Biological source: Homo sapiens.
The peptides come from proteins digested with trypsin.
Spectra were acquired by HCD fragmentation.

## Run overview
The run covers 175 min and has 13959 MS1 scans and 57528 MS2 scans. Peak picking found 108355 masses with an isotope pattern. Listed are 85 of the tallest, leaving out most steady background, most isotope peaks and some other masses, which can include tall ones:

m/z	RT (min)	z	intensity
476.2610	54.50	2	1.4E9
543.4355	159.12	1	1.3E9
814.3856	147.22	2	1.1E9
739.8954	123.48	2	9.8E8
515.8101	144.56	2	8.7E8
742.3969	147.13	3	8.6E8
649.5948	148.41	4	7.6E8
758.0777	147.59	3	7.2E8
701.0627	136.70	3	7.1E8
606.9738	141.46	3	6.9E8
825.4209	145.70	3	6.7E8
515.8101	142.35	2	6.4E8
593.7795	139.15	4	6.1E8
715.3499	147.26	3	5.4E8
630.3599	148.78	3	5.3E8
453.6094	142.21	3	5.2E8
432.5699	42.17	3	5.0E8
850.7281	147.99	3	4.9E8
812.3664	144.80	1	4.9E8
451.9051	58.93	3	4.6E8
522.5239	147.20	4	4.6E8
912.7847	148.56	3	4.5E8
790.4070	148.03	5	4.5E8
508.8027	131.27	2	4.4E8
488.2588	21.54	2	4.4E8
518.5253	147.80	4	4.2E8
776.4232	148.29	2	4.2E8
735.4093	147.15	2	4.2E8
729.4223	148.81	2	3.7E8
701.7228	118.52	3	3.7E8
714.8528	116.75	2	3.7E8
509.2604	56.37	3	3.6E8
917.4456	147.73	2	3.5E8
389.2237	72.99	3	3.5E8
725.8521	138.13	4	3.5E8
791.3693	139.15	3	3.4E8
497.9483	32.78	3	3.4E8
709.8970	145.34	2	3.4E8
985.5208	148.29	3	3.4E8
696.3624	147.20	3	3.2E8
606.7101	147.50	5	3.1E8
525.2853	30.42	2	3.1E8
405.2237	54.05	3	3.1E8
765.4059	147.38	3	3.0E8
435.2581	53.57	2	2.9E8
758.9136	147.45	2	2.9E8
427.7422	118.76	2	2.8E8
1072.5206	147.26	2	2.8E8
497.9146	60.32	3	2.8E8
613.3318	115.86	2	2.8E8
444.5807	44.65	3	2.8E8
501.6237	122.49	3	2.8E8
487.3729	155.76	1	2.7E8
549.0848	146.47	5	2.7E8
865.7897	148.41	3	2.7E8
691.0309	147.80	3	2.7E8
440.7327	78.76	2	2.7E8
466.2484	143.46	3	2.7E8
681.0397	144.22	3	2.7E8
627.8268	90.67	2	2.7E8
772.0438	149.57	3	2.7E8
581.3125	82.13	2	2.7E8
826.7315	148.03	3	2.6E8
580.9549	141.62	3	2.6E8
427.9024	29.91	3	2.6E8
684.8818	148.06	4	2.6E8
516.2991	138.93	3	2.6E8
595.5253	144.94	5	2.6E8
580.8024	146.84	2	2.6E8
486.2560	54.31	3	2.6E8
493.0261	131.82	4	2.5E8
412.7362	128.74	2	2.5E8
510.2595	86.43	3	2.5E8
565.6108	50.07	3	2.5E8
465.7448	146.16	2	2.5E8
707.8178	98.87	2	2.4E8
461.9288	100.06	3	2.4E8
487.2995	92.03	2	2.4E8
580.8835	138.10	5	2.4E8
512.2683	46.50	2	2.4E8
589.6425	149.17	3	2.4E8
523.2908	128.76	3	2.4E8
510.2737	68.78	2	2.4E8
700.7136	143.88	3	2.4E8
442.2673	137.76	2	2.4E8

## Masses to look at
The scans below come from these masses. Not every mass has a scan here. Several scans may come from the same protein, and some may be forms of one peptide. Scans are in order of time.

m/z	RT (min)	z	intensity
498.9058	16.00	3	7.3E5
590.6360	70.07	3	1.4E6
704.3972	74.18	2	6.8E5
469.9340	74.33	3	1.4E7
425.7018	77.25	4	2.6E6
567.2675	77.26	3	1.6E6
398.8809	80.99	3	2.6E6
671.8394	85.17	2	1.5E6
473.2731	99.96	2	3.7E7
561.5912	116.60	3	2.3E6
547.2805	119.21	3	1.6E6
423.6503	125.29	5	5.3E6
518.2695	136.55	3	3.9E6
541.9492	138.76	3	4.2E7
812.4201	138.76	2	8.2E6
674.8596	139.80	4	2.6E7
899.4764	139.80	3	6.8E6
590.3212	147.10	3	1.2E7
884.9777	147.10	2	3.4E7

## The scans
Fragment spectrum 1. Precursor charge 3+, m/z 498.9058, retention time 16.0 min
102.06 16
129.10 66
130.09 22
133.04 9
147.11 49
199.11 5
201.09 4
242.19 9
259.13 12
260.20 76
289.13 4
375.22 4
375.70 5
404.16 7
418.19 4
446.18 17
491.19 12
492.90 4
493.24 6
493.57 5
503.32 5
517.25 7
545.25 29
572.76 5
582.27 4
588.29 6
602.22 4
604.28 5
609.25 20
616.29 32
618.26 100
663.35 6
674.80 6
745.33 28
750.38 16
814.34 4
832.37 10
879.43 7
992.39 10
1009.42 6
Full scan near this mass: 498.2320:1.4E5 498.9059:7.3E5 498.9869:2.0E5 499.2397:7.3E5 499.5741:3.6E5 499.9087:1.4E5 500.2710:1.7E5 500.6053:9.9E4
Possible identities:
1. C(+57.02)REVAESC(+57.02)KDIK [99%]
Source protein: Isocitrate dehydrogenase [NAD] subunit alpha, mitochondrial (IDH3A, P50213)
Peak annotations:
ion	m/z
immonium E	102.06
y_1-H2O	129.10
y_1-NH3	130.09
a_1	133.04
y_1	147.11
AE internal	201.09
y_2-H2O	242.19
y_2	260.20
C(+57.02)K internal	289.13
y_3	375.22
y_6++	375.70
C(+57.02)KD internal	404.16
a_3	418.19
b_3	446.18
SC(+57.02)KD internal	491.19
precursor-H2O+++	492.90
precursor-H2O+++ M+1	493.24
y_4	503.32
a_4	517.25
b_4	545.25
a_5	588.29
b_10-H2O++	609.25
b_5	616.29
b_10++	618.26
y_5	663.35
b_11++	674.80
b_6	745.33
y_6	750.38
b_7-H2O	814.34
b_7	832.37
y_7	879.43
b_8	992.39

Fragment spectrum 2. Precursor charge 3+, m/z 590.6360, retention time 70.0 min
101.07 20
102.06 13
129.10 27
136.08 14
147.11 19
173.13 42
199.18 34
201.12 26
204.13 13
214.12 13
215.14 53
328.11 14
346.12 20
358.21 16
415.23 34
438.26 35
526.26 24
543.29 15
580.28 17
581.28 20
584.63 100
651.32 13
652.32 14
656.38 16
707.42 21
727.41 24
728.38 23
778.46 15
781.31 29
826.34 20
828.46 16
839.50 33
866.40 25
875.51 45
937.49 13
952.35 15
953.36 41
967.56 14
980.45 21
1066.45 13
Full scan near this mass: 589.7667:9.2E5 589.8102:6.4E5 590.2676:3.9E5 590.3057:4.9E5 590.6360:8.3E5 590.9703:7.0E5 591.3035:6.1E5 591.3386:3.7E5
Possible identities:
1. QWEERNVTAIQGPGGK [99%]
Source protein: Isocitrate dehydrogenase [NAD] subunit alpha, mitochondrial (IDH3A, P50213)
Peak annotations:
ion	m/z
a_1	101.07
immonium E	102.06
y_1-H2O	129.10
y_1	147.11
y_2	204.13
y_4	358.21
y_5	415.23
y_6-NH3	526.26
y_6	543.29
precursor-H2O+++	584.63
y_7	656.38
y_8	727.41
y_14++	728.38
b_6-NH3	826.34
y_9	828.46

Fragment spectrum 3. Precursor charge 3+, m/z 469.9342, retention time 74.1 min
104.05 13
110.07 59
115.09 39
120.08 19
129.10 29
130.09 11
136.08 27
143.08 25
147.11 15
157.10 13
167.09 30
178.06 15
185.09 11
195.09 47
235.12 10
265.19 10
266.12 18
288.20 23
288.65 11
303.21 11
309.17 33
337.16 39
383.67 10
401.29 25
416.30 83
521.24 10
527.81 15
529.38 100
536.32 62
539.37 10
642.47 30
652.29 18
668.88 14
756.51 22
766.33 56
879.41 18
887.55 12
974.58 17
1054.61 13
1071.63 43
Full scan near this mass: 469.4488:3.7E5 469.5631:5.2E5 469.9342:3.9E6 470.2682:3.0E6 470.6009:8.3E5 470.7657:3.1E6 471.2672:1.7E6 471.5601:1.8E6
Possible identities:
1. AAGHPSMNLLLRK [99%]
Source protein: Isocitrate dehydrogenase [NAD] subunit alpha, mitochondrial (IDH3A, P50213)
Peak annotations:
ion	m/z
immonium M	104.05
immonium H	110.07
a_2	115.09
y_1-H2O	129.10
y_1-NH3	130.09
b_2	143.08
y_1	147.11
PS-CO internal	157.10
GH-CO internal	167.09
PS internal	185.09
GH internal	195.09
HP internal	235.12
y_4++	265.19
AGH internal	266.12
y_2	303.21
a_4	309.17
b_4	337.16
b_8++	383.67
y_3	416.30
b_6	521.24
y_9-NH3++	527.81
y_4	529.38
y_9++	536.32
y_5	642.47
b_7	652.29
y_12++	668.88
y_6	756.51
b_8	766.33
b_9	879.41
y_7	887.55
y_8	974.58
y_9-NH3	1054.61
y_9	1071.63

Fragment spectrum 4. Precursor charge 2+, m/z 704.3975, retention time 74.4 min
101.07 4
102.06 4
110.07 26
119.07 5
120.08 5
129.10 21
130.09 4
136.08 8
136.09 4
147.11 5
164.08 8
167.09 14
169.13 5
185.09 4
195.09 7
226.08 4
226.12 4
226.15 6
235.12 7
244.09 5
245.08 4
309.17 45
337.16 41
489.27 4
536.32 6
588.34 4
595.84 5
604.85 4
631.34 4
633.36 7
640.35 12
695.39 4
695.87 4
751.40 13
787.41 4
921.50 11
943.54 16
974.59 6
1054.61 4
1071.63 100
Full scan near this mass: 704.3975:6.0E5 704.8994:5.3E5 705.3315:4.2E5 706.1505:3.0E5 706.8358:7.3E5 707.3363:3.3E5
Same neutral mass as scan 3, at another charge and at about the same time. The peaks in common include scan 3's b_4, y_1, y_8, y_9 and y_9++.
Possible identities:
1. AAGHPSMNLLLRK [90%]
Source protein: Isocitrate dehydrogenase [NAD] subunit alpha, mitochondrial (IDH3A, P50213)
Peak annotations:
ion	m/z
immonium H	110.07
y_1-H2O	129.10
y_1-NH3	130.09
y_1	147.11
GH-CO internal	167.09
PS internal	185.09
GH internal	195.09
HP internal	235.12
a_4	309.17
b_4	337.16
y_9++	536.32
y_10-H2O++	595.84
y_10++	604.85
b_12++	631.34
y_11++	633.36
precursor-H2O++	695.39
y_8	974.59
y_9-NH3	1054.61
y_9	1071.63

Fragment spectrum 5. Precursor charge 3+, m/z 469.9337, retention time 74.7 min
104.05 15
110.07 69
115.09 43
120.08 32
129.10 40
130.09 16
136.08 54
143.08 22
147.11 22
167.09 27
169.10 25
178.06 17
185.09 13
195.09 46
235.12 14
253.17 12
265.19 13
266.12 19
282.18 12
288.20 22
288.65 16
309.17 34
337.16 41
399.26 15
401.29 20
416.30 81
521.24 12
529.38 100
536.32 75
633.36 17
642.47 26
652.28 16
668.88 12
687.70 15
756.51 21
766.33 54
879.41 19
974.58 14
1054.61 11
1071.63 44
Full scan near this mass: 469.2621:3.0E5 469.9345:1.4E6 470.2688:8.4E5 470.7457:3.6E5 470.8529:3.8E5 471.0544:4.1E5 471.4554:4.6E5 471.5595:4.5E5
Same neutral mass as scan 4, in a different charge state and at about the same time. The peaks in common include scan 4's b_4, y_1, y_8, y_9, y_9++ and y_11++.
Possible identities:
1. AAGHPSMNLLLRK [99%]
Source protein: Isocitrate dehydrogenase [NAD] subunit alpha, mitochondrial (IDH3A, P50213)
Peak annotations:
ion	m/z
immonium M	104.05
immonium H	110.07
a_2	115.09
y_1-H2O	129.10
y_1-NH3	130.09
b_2	143.08
y_1	147.11
GH-CO internal	167.09
PS internal	185.09
GH internal	195.09
HP internal	235.12
y_4++	265.19
AGH internal	266.12
a_4	309.17
b_4	337.16
y_3	416.30
b_6	521.24
y_4	529.38
y_9++	536.32
y_11++	633.36
y_5	642.47
b_7	652.28
y_12++	668.88
y_6	756.51
b_8	766.33
b_9	879.41
y_8	974.58
y_9-NH3	1054.61
y_9	1071.63

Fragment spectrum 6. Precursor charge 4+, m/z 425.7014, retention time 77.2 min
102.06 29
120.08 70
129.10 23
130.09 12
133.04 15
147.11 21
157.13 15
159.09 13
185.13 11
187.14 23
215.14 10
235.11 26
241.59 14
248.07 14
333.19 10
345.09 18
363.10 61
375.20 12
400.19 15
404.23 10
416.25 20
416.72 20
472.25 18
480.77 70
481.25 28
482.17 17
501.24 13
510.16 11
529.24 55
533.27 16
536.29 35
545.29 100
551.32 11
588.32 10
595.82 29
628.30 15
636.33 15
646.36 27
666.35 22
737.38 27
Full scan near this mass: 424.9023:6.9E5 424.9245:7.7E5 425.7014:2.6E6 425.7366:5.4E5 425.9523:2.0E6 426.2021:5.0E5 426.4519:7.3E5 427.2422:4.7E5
Possible identities:
1. C(+57.02)SDFTEEIC(+57.02)RRVK [99%]
Source protein: Isocitrate dehydrogenase [NAD] subunit alpha, mitochondrial (IDH3A, P50213)
Peak annotations:
ion	m/z
immonium E	102.06
immonium F	120.08
y_1-H2O	129.10
y_1-NH3	130.09
a_1	133.04
y_1	147.11
b_2	248.07
b_3-H2O	345.09
b_3	363.10
y_6++	416.25
y_7++	480.77
a_4	482.17
b_4	510.16
y_8-H2O++	536.29
y_8++	545.29
y_9++	595.82
Likely co-fragmented peptide: RENEVLEAWK (3+, m/z 425.22): y_2 333.19, b_3 400.19, y_3 404.23, b_4 529.24, y_4 533.27, b_5 628.30, y_5 646.36

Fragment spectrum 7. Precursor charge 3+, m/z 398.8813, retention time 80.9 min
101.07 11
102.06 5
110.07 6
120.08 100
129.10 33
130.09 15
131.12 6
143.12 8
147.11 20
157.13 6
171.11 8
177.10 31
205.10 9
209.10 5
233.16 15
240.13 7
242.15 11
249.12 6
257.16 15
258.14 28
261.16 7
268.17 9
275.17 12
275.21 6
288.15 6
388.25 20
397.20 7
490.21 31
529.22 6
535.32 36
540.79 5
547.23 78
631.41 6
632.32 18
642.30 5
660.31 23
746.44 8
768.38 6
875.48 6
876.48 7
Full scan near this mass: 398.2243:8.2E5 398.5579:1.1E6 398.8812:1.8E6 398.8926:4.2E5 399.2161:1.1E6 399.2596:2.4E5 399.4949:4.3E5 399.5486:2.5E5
Possible identities:
1. RMSDGLFLQK [99%]
Source protein: Isocitrate dehydrogenase [NAD] subunit alpha, mitochondrial (IDH3A, P50213)
Peak annotations:
ion	m/z
immonium Q	101.07
immonium F	120.08
y_1-H2O	129.10
y_1-NH3	130.09
GL-CO internal	143.12
y_1	147.11
GL internal	171.11
LF-CO internal	233.16
LQ internal	242.15
y_2-H2O	257.16
y_2-NH3	258.14
LF internal	261.16
y_4++	268.17
y_2	275.17
b_2	288.15
y_3	388.25
b_4	490.21
b_5-H2O	529.22
y_4	535.32
b_5	547.23
a_6	632.32
b_6-H2O	642.30
b_6	660.31

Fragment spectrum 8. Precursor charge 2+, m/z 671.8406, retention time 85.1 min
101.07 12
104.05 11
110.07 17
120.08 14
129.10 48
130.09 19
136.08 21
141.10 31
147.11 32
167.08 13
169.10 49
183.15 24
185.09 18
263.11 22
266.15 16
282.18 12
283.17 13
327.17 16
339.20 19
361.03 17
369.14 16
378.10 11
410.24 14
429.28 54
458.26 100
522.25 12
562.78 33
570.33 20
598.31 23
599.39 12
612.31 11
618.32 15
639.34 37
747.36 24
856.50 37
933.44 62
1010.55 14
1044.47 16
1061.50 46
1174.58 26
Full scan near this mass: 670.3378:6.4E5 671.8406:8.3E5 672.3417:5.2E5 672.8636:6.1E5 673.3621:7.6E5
Possible identities:
1. APIQWEERNVT [99%]
Source protein: Isocitrate dehydrogenase [NAD] subunit alpha, mitochondrial (IDH3A, P50213)
Peak annotations:
ion	m/z
immonium Q	101.07
a_2	141.10
b_2	169.10
b_3	282.18
PIQ internal	339.20
b_4	410.24
y_8-H2O++	522.25
b_9++	562.78
b_10++	612.31
y_5	618.32
y_6	747.36
y_7	933.44
y_8-NH3	1044.47
y_8	1061.50
y_9	1174.58

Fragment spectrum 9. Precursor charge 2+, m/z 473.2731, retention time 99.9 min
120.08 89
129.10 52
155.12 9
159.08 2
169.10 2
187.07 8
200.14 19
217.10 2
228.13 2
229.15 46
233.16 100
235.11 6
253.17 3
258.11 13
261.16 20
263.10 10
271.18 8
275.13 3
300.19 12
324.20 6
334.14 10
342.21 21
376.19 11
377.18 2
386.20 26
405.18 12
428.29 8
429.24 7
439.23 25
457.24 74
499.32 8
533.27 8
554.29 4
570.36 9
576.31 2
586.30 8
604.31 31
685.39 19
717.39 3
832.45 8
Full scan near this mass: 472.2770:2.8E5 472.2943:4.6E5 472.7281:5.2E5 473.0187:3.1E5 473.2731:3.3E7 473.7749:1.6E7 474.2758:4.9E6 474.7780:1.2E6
Possible identities:
1. IFDAAKAPI [99%]
Source protein: Isocitrate dehydrogenase [NAD] subunit alpha, mitochondrial (IDH3A, P50213)
Peak annotations:
ion	m/z
immonium F	120.08
DA-CO internal	159.08
AP internal	169.10
DA internal	187.07
AK internal	200.14
y_2	229.15
a_2	233.16
FD-CO internal	235.11
DAA internal	258.11
b_2	261.16
FD internal	263.10
AAK internal	271.18
y_3	300.19
FDA internal	334.14
AAKA internal	342.21
b_3	376.19
DAAK internal	386.20
FDAA internal	405.18
y_4	428.29
y_5	499.32
y_6	570.36
y_7	685.39
b_7	717.39
y_8	832.45

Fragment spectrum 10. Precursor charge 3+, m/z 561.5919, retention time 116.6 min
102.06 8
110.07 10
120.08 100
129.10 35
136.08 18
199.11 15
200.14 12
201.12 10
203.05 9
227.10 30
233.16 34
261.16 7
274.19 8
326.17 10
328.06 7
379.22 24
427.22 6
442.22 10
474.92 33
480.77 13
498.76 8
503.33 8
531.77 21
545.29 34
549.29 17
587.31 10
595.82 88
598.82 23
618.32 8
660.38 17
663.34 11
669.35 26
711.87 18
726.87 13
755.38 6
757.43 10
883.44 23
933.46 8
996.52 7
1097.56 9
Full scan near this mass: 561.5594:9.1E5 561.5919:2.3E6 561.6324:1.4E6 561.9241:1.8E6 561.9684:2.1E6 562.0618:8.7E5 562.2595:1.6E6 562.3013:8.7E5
Possible identities:
1. C(+39.99)SDFTEEIC(+57.02)RRVK [40%]
2. anything else [60%]
Source protein: Isocitrate dehydrogenase [NAD] subunit alpha, mitochondrial (IDH3A, P50213), if the peptide is right
Peak annotations:
ion	m/z
immonium E	102.06
immonium F	120.08
y_1-H2O	129.10
a_2	203.05
b_3-H2O	328.06
y_7++	480.77
y_8++	545.29
y_9-NH3++	587.31
y_9++	595.82
y_10++	669.35
y_11++	726.87

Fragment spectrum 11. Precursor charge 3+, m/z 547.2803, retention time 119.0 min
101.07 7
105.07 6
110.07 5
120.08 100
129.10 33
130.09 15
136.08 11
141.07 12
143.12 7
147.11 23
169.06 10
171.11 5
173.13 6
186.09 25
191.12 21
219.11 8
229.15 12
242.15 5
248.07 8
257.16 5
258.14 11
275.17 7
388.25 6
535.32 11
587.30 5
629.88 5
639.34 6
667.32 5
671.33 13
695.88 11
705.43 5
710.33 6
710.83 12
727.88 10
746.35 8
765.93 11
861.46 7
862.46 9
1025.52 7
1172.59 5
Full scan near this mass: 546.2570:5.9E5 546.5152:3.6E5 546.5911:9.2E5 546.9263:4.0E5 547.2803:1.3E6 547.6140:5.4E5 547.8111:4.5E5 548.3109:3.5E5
Against scan 7, the neutral mass is about 445.20 Da heavier. Recurring here: that scan's y_1, y_2, y_3 and y_4.
Possible identities:
1. ANIMRM(+15.99)SDGLFLQK [55%]
2. ANIM(+15.99)RMSDGLFLQK [45%]
Source protein: Isocitrate dehydrogenase [NAD] subunit alpha, mitochondrial (IDH3A, P50213)
Peak annotations under the best match:
ion	m/z
immonium Q	101.07
immonium F	120.08
y_1-H2O	129.10
y_1-NH3	130.09
GL-CO internal	143.12
y_1	147.11
b_2-NH3	169.06
GL internal	171.11
b_2	186.09
LQ internal	242.15
y_2-H2O	257.16
y_2-NH3	258.14
y_2	275.17
y_3	388.25
y_4	535.32
y_11-CH4SO++	639.34
y_11++	671.33
y_12-CH4SO++	695.88
y_6	705.43
y_12++	727.88

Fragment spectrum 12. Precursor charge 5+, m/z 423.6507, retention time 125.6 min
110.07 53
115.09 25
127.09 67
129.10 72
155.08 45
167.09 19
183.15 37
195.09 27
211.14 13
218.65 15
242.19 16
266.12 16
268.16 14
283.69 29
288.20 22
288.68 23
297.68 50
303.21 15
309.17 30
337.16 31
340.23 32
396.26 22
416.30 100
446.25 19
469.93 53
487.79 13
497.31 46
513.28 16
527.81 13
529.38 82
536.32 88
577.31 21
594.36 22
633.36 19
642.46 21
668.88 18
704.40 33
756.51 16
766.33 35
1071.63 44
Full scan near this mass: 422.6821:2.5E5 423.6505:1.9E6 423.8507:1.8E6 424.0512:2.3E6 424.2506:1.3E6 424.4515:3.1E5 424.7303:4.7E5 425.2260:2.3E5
Relative to scan 3, the neutral mass is about 706.44 Da heavier. The peaks in common include that scan's y_2, y_3, y_4, y_5, y_6, y_9, y_9++ and y_12++.
Possible identities:
1. GPLKTPIAAGHPSMNLLLRK [99%]
Source protein: Isocitrate dehydrogenase [NAD] subunit alpha, mitochondrial (IDH3A, P50213)
Peak annotations:
ion	m/z
immonium H	110.07
a_2	127.09
y_1-H2O	129.10
b_2	155.08
GH-CO internal	167.09
PL-CO internal	183.15
GH internal	195.09
PL internal	211.14
LK internal	242.19
AGH internal	266.12
b_3	268.16
b_6-H2O++	288.68
b_6++	297.68
y_2	303.21
AAGH internal	337.16
b_4	396.26
y_3	416.30
y_12+++	446.25
y_13+++	469.93
y_8++	487.79
b_5	497.31
y_9-NH3++	527.81
y_4	529.38
y_9++	536.32
b_6	594.36
y_11++	633.36
y_5	642.46
y_12++	668.88
y_13++	704.40
y_6	756.51
y_9	1071.63

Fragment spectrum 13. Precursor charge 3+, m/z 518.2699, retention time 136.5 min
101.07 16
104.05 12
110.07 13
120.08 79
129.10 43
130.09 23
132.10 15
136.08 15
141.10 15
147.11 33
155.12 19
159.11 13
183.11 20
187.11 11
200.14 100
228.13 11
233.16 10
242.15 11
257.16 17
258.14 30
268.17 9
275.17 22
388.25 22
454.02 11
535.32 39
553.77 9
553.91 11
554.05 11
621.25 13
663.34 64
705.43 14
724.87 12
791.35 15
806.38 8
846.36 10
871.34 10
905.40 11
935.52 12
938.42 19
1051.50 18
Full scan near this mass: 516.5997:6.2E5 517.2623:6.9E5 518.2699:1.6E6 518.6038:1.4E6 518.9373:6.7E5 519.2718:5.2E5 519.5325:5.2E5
Relative to scan 7, this peptide measures about 358.17 Da heavier. The peaks in common include scan 7's y_1, y_2, y_3, y_4 and y_4++. Moved by the same mass: that scan's b_5 to 905.40 (b_8 here).
Possible identities:
1. NIMRMSDGLFLQK [99%]
Source protein: Isocitrate dehydrogenase [NAD] subunit alpha, mitochondrial (IDH3A, P50213)
Peak annotations:
ion	m/z
immonium Q	101.07
immonium M	104.05
immonium F	120.08
y_1-H2O	129.10
y_1-NH3	130.09
y_1	147.11
a_2	200.14
b_2	228.13
LQ internal	242.15
y_2-H2O	257.16
b_4++	258.14
y_4++	268.17
y_2	275.17
y_3	388.25
y_4	535.32
y_11++	663.34
y_6	705.43
b_8	905.40

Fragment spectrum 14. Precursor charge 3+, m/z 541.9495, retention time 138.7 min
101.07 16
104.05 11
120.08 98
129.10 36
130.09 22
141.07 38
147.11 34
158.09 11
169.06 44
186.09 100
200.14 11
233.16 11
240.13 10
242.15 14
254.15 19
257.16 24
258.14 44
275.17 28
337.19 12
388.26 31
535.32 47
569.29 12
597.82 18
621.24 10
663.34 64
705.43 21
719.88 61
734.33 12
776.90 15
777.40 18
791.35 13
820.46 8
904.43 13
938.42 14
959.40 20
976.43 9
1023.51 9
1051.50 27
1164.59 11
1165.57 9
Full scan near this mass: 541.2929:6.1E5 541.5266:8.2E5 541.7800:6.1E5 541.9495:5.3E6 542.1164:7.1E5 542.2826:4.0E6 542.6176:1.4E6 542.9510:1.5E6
Against scan 13, the neutral mass is about 71.04 Da heavier. The peaks in common include scan 13's y_1, y_2, y_3, y_4, y_6 and y_11++. Shifted by that mass: scan 13's b_8 to 976.43 (b_9 here).
Possible identities:
1. ANIMRMSDGLFLQK [99%]
Source protein: Isocitrate dehydrogenase [NAD] subunit alpha, mitochondrial (IDH3A, P50213)
Peak annotations:
ion	m/z
immonium Q	101.07
immonium M	104.05
immonium F	120.08
y_1-H2O	129.10
y_1-NH3	130.09
y_1	147.11
a_2	158.09
b_2-NH3	169.06
b_2	186.09
LQ internal	242.15
y_2-H2O	257.16
y_2-NH3	258.14
y_2	275.17
y_3	388.26
y_4	535.32
b_5-NH3	569.29
y_10++	597.82
y_11++	663.34
y_6	705.43
y_12++	719.88
y_13++	776.90
y_13++ M+1	777.40
y_7	820.46
b_9-NH3	959.40
b_9	976.43

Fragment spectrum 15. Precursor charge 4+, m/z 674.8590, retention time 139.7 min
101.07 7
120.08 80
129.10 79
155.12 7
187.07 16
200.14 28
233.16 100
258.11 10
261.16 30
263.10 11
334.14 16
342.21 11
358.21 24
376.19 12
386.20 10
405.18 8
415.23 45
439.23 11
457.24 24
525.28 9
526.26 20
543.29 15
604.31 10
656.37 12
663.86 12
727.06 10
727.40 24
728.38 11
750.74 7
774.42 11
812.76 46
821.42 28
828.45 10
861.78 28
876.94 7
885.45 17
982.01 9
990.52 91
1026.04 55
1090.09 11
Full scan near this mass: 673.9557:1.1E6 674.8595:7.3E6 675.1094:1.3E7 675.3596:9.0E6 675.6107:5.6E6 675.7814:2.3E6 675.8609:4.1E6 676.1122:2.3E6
Relative to scan 2, the neutral mass is about 926.52 Da heavier. Shared peaks include scan 2's y_4, y_5, y_6, y_7, y_9 and y_14++.
Possible identities:
1. IFDAAKAPIQWEERNVTAIQGPGGK [99%]
Source protein: Isocitrate dehydrogenase [NAD] subunit alpha, mitochondrial (IDH3A, P50213)
Peak annotations:
ion	m/z
immonium Q	101.07
immonium F	120.08
y_1-H2O	129.10
DA internal	187.07
AK internal	200.14
a_2	233.16
DAA internal	258.11
b_2	261.16
FD internal	263.10
FDA internal	334.14
AAKA internal	342.21
y_4	358.21
b_3	376.19
DAAK internal	386.20
FDAA internal	405.18
y_5	415.23
y_6-NH3	526.26
y_6	543.29
y_7	656.37
y_13++	663.86
y_20+++	727.06
y_14++	728.38
y_21+++	750.74
y_22+++	774.42
b_22+++	812.76
y_15++	821.42
y_9	828.45
y_24+++	861.78
b_15-NH3++	876.94
b_15++	885.45
y_18-NH3++	982.01
y_18++	990.52
y_19++	1026.04
y_20++	1090.09

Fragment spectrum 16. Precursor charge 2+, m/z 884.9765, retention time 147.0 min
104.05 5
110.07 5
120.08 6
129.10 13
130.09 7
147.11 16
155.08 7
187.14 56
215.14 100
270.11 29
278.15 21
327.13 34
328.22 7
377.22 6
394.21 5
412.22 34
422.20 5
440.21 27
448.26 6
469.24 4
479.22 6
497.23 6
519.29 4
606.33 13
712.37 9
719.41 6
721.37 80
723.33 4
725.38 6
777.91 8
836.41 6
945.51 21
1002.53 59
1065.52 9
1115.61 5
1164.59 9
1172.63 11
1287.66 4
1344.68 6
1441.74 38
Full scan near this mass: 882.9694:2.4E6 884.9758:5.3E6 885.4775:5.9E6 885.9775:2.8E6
Possible identities:
1. TLIPGDGIGPEISAAVMK [99%]
Source protein: Isocitrate dehydrogenase [NAD] subunit alpha, mitochondrial (IDH3A, P50213)
Peak annotations:
ion	m/z
immonium M	104.05
y_1-H2O	129.10
y_1-NH3	130.09
y_1	147.11
PG internal	155.08
a_2	187.14
b_2	215.14
PGD internal	270.11
y_2	278.15
PGDG internal	327.13
b_3	328.22
y_3	377.22
PGDGI internal	440.21
y_4	448.26
PGDGIG internal	497.23
y_5	519.29
y_6	606.33
y_15-H2O++	712.37
y_7	719.41
y_15++	721.37
y_16++	777.91
y_9	945.51
y_10	1002.53
y_11	1115.61
y_12	1172.63
y_13	1287.66
y_14	1344.68
y_15	1441.74

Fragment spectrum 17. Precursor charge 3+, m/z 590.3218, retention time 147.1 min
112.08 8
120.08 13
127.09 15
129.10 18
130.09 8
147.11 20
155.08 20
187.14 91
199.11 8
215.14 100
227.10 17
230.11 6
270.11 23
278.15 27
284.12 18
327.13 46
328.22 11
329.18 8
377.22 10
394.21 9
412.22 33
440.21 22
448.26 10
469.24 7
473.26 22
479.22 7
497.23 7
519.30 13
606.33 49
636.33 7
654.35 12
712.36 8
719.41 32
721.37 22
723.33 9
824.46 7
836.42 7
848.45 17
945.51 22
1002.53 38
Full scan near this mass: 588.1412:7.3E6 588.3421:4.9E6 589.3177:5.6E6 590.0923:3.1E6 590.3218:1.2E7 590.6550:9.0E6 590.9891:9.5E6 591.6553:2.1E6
Same neutral mass as scan 16, in a different charge state and at about the same time. Shared peaks include that scan's y_3, y_4, y_5, y_6, y_7, y_9, y_10 and y_15++.
Possible identities:
1. TLIPGDGIGPEISAAVMK [99%]
Source protein: Isocitrate dehydrogenase [NAD] subunit alpha, mitochondrial (IDH3A, P50213)
Peak annotations:
ion	m/z
PG-CO internal	127.09
y_1-H2O	129.10
y_1-NH3	130.09
y_1	147.11
PG internal	155.08
a_2	187.14
PE-CO internal	199.11
b_2	215.14
PE internal	227.10
SAA internal	230.11
PGD internal	270.11
y_2	278.15
GPE internal	284.12
PGDG internal	327.13
b_3	328.22
SAAV internal	329.18
y_3	377.22
PGDGI internal	440.21
y_4	448.26
y_9++	473.26
PGDGIG internal	497.23
y_5	519.30
y_6	606.33
b_7-H2O	636.33
b_7	654.35
y_15-H2O++	712.36
y_7	719.41
y_15++	721.37
y_8	848.45
y_9	945.51
y_10	1002.53

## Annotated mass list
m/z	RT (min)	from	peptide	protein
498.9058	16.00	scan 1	C(+57.02)REVAESC(+57.02)KDIK	IDH3A
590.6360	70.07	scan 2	QWEERNVTAIQGPGGK	IDH3A
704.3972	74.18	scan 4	AAGHPSMNLLLRK	IDH3A
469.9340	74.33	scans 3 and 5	AAGHPSMNLLLRK	IDH3A
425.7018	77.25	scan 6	C(+57.02)SDFTEEIC(+57.02)RRVK	IDH3A
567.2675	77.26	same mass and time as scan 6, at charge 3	C(+57.02)SDFTEEIC(+57.02)RRVK	IDH3A
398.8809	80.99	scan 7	RMSDGLFLQK	IDH3A
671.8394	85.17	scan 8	APIQWEERNVT	IDH3A
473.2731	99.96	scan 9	IFDAAKAPI	IDH3A
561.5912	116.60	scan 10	C(+39.99)SDFTEEIC(+57.02)RRVK (only a guess)	IDH3A, if the peptide is right
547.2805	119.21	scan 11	ANIMRM(+15.99)SDGLFLQK (site uncertain)	IDH3A
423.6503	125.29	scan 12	GPLKTPIAAGHPSMNLLLRK	IDH3A
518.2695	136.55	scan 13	NIMRMSDGLFLQK	IDH3A
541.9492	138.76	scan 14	ANIMRMSDGLFLQK	IDH3A
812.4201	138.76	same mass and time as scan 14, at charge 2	ANIMRMSDGLFLQK	IDH3A
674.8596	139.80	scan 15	IFDAAKAPIQWEERNVTAIQGPGGK	IDH3A
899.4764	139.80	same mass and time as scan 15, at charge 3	IFDAAKAPIQWEERNVTAIQGPGGK	IDH3A
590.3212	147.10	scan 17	TLIPGDGIGPEISAAVMK	IDH3A
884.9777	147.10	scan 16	TLIPGDGIGPEISAAVMK	IDH3A

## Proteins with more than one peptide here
- Scans 1, 2, 3, 4, 5, 6, 7, 8, 9, 11, 12, 13, 14, 15, 16 and 17: 12 peptides of Isocitrate dehydrogenase [NAD] subunit alpha, mitochondrial (IDH3A, P50213). These scans cover residues 35-77, 97-116, 201-226 and 351-363 of its 366 residues. Scan 10 may belong here too.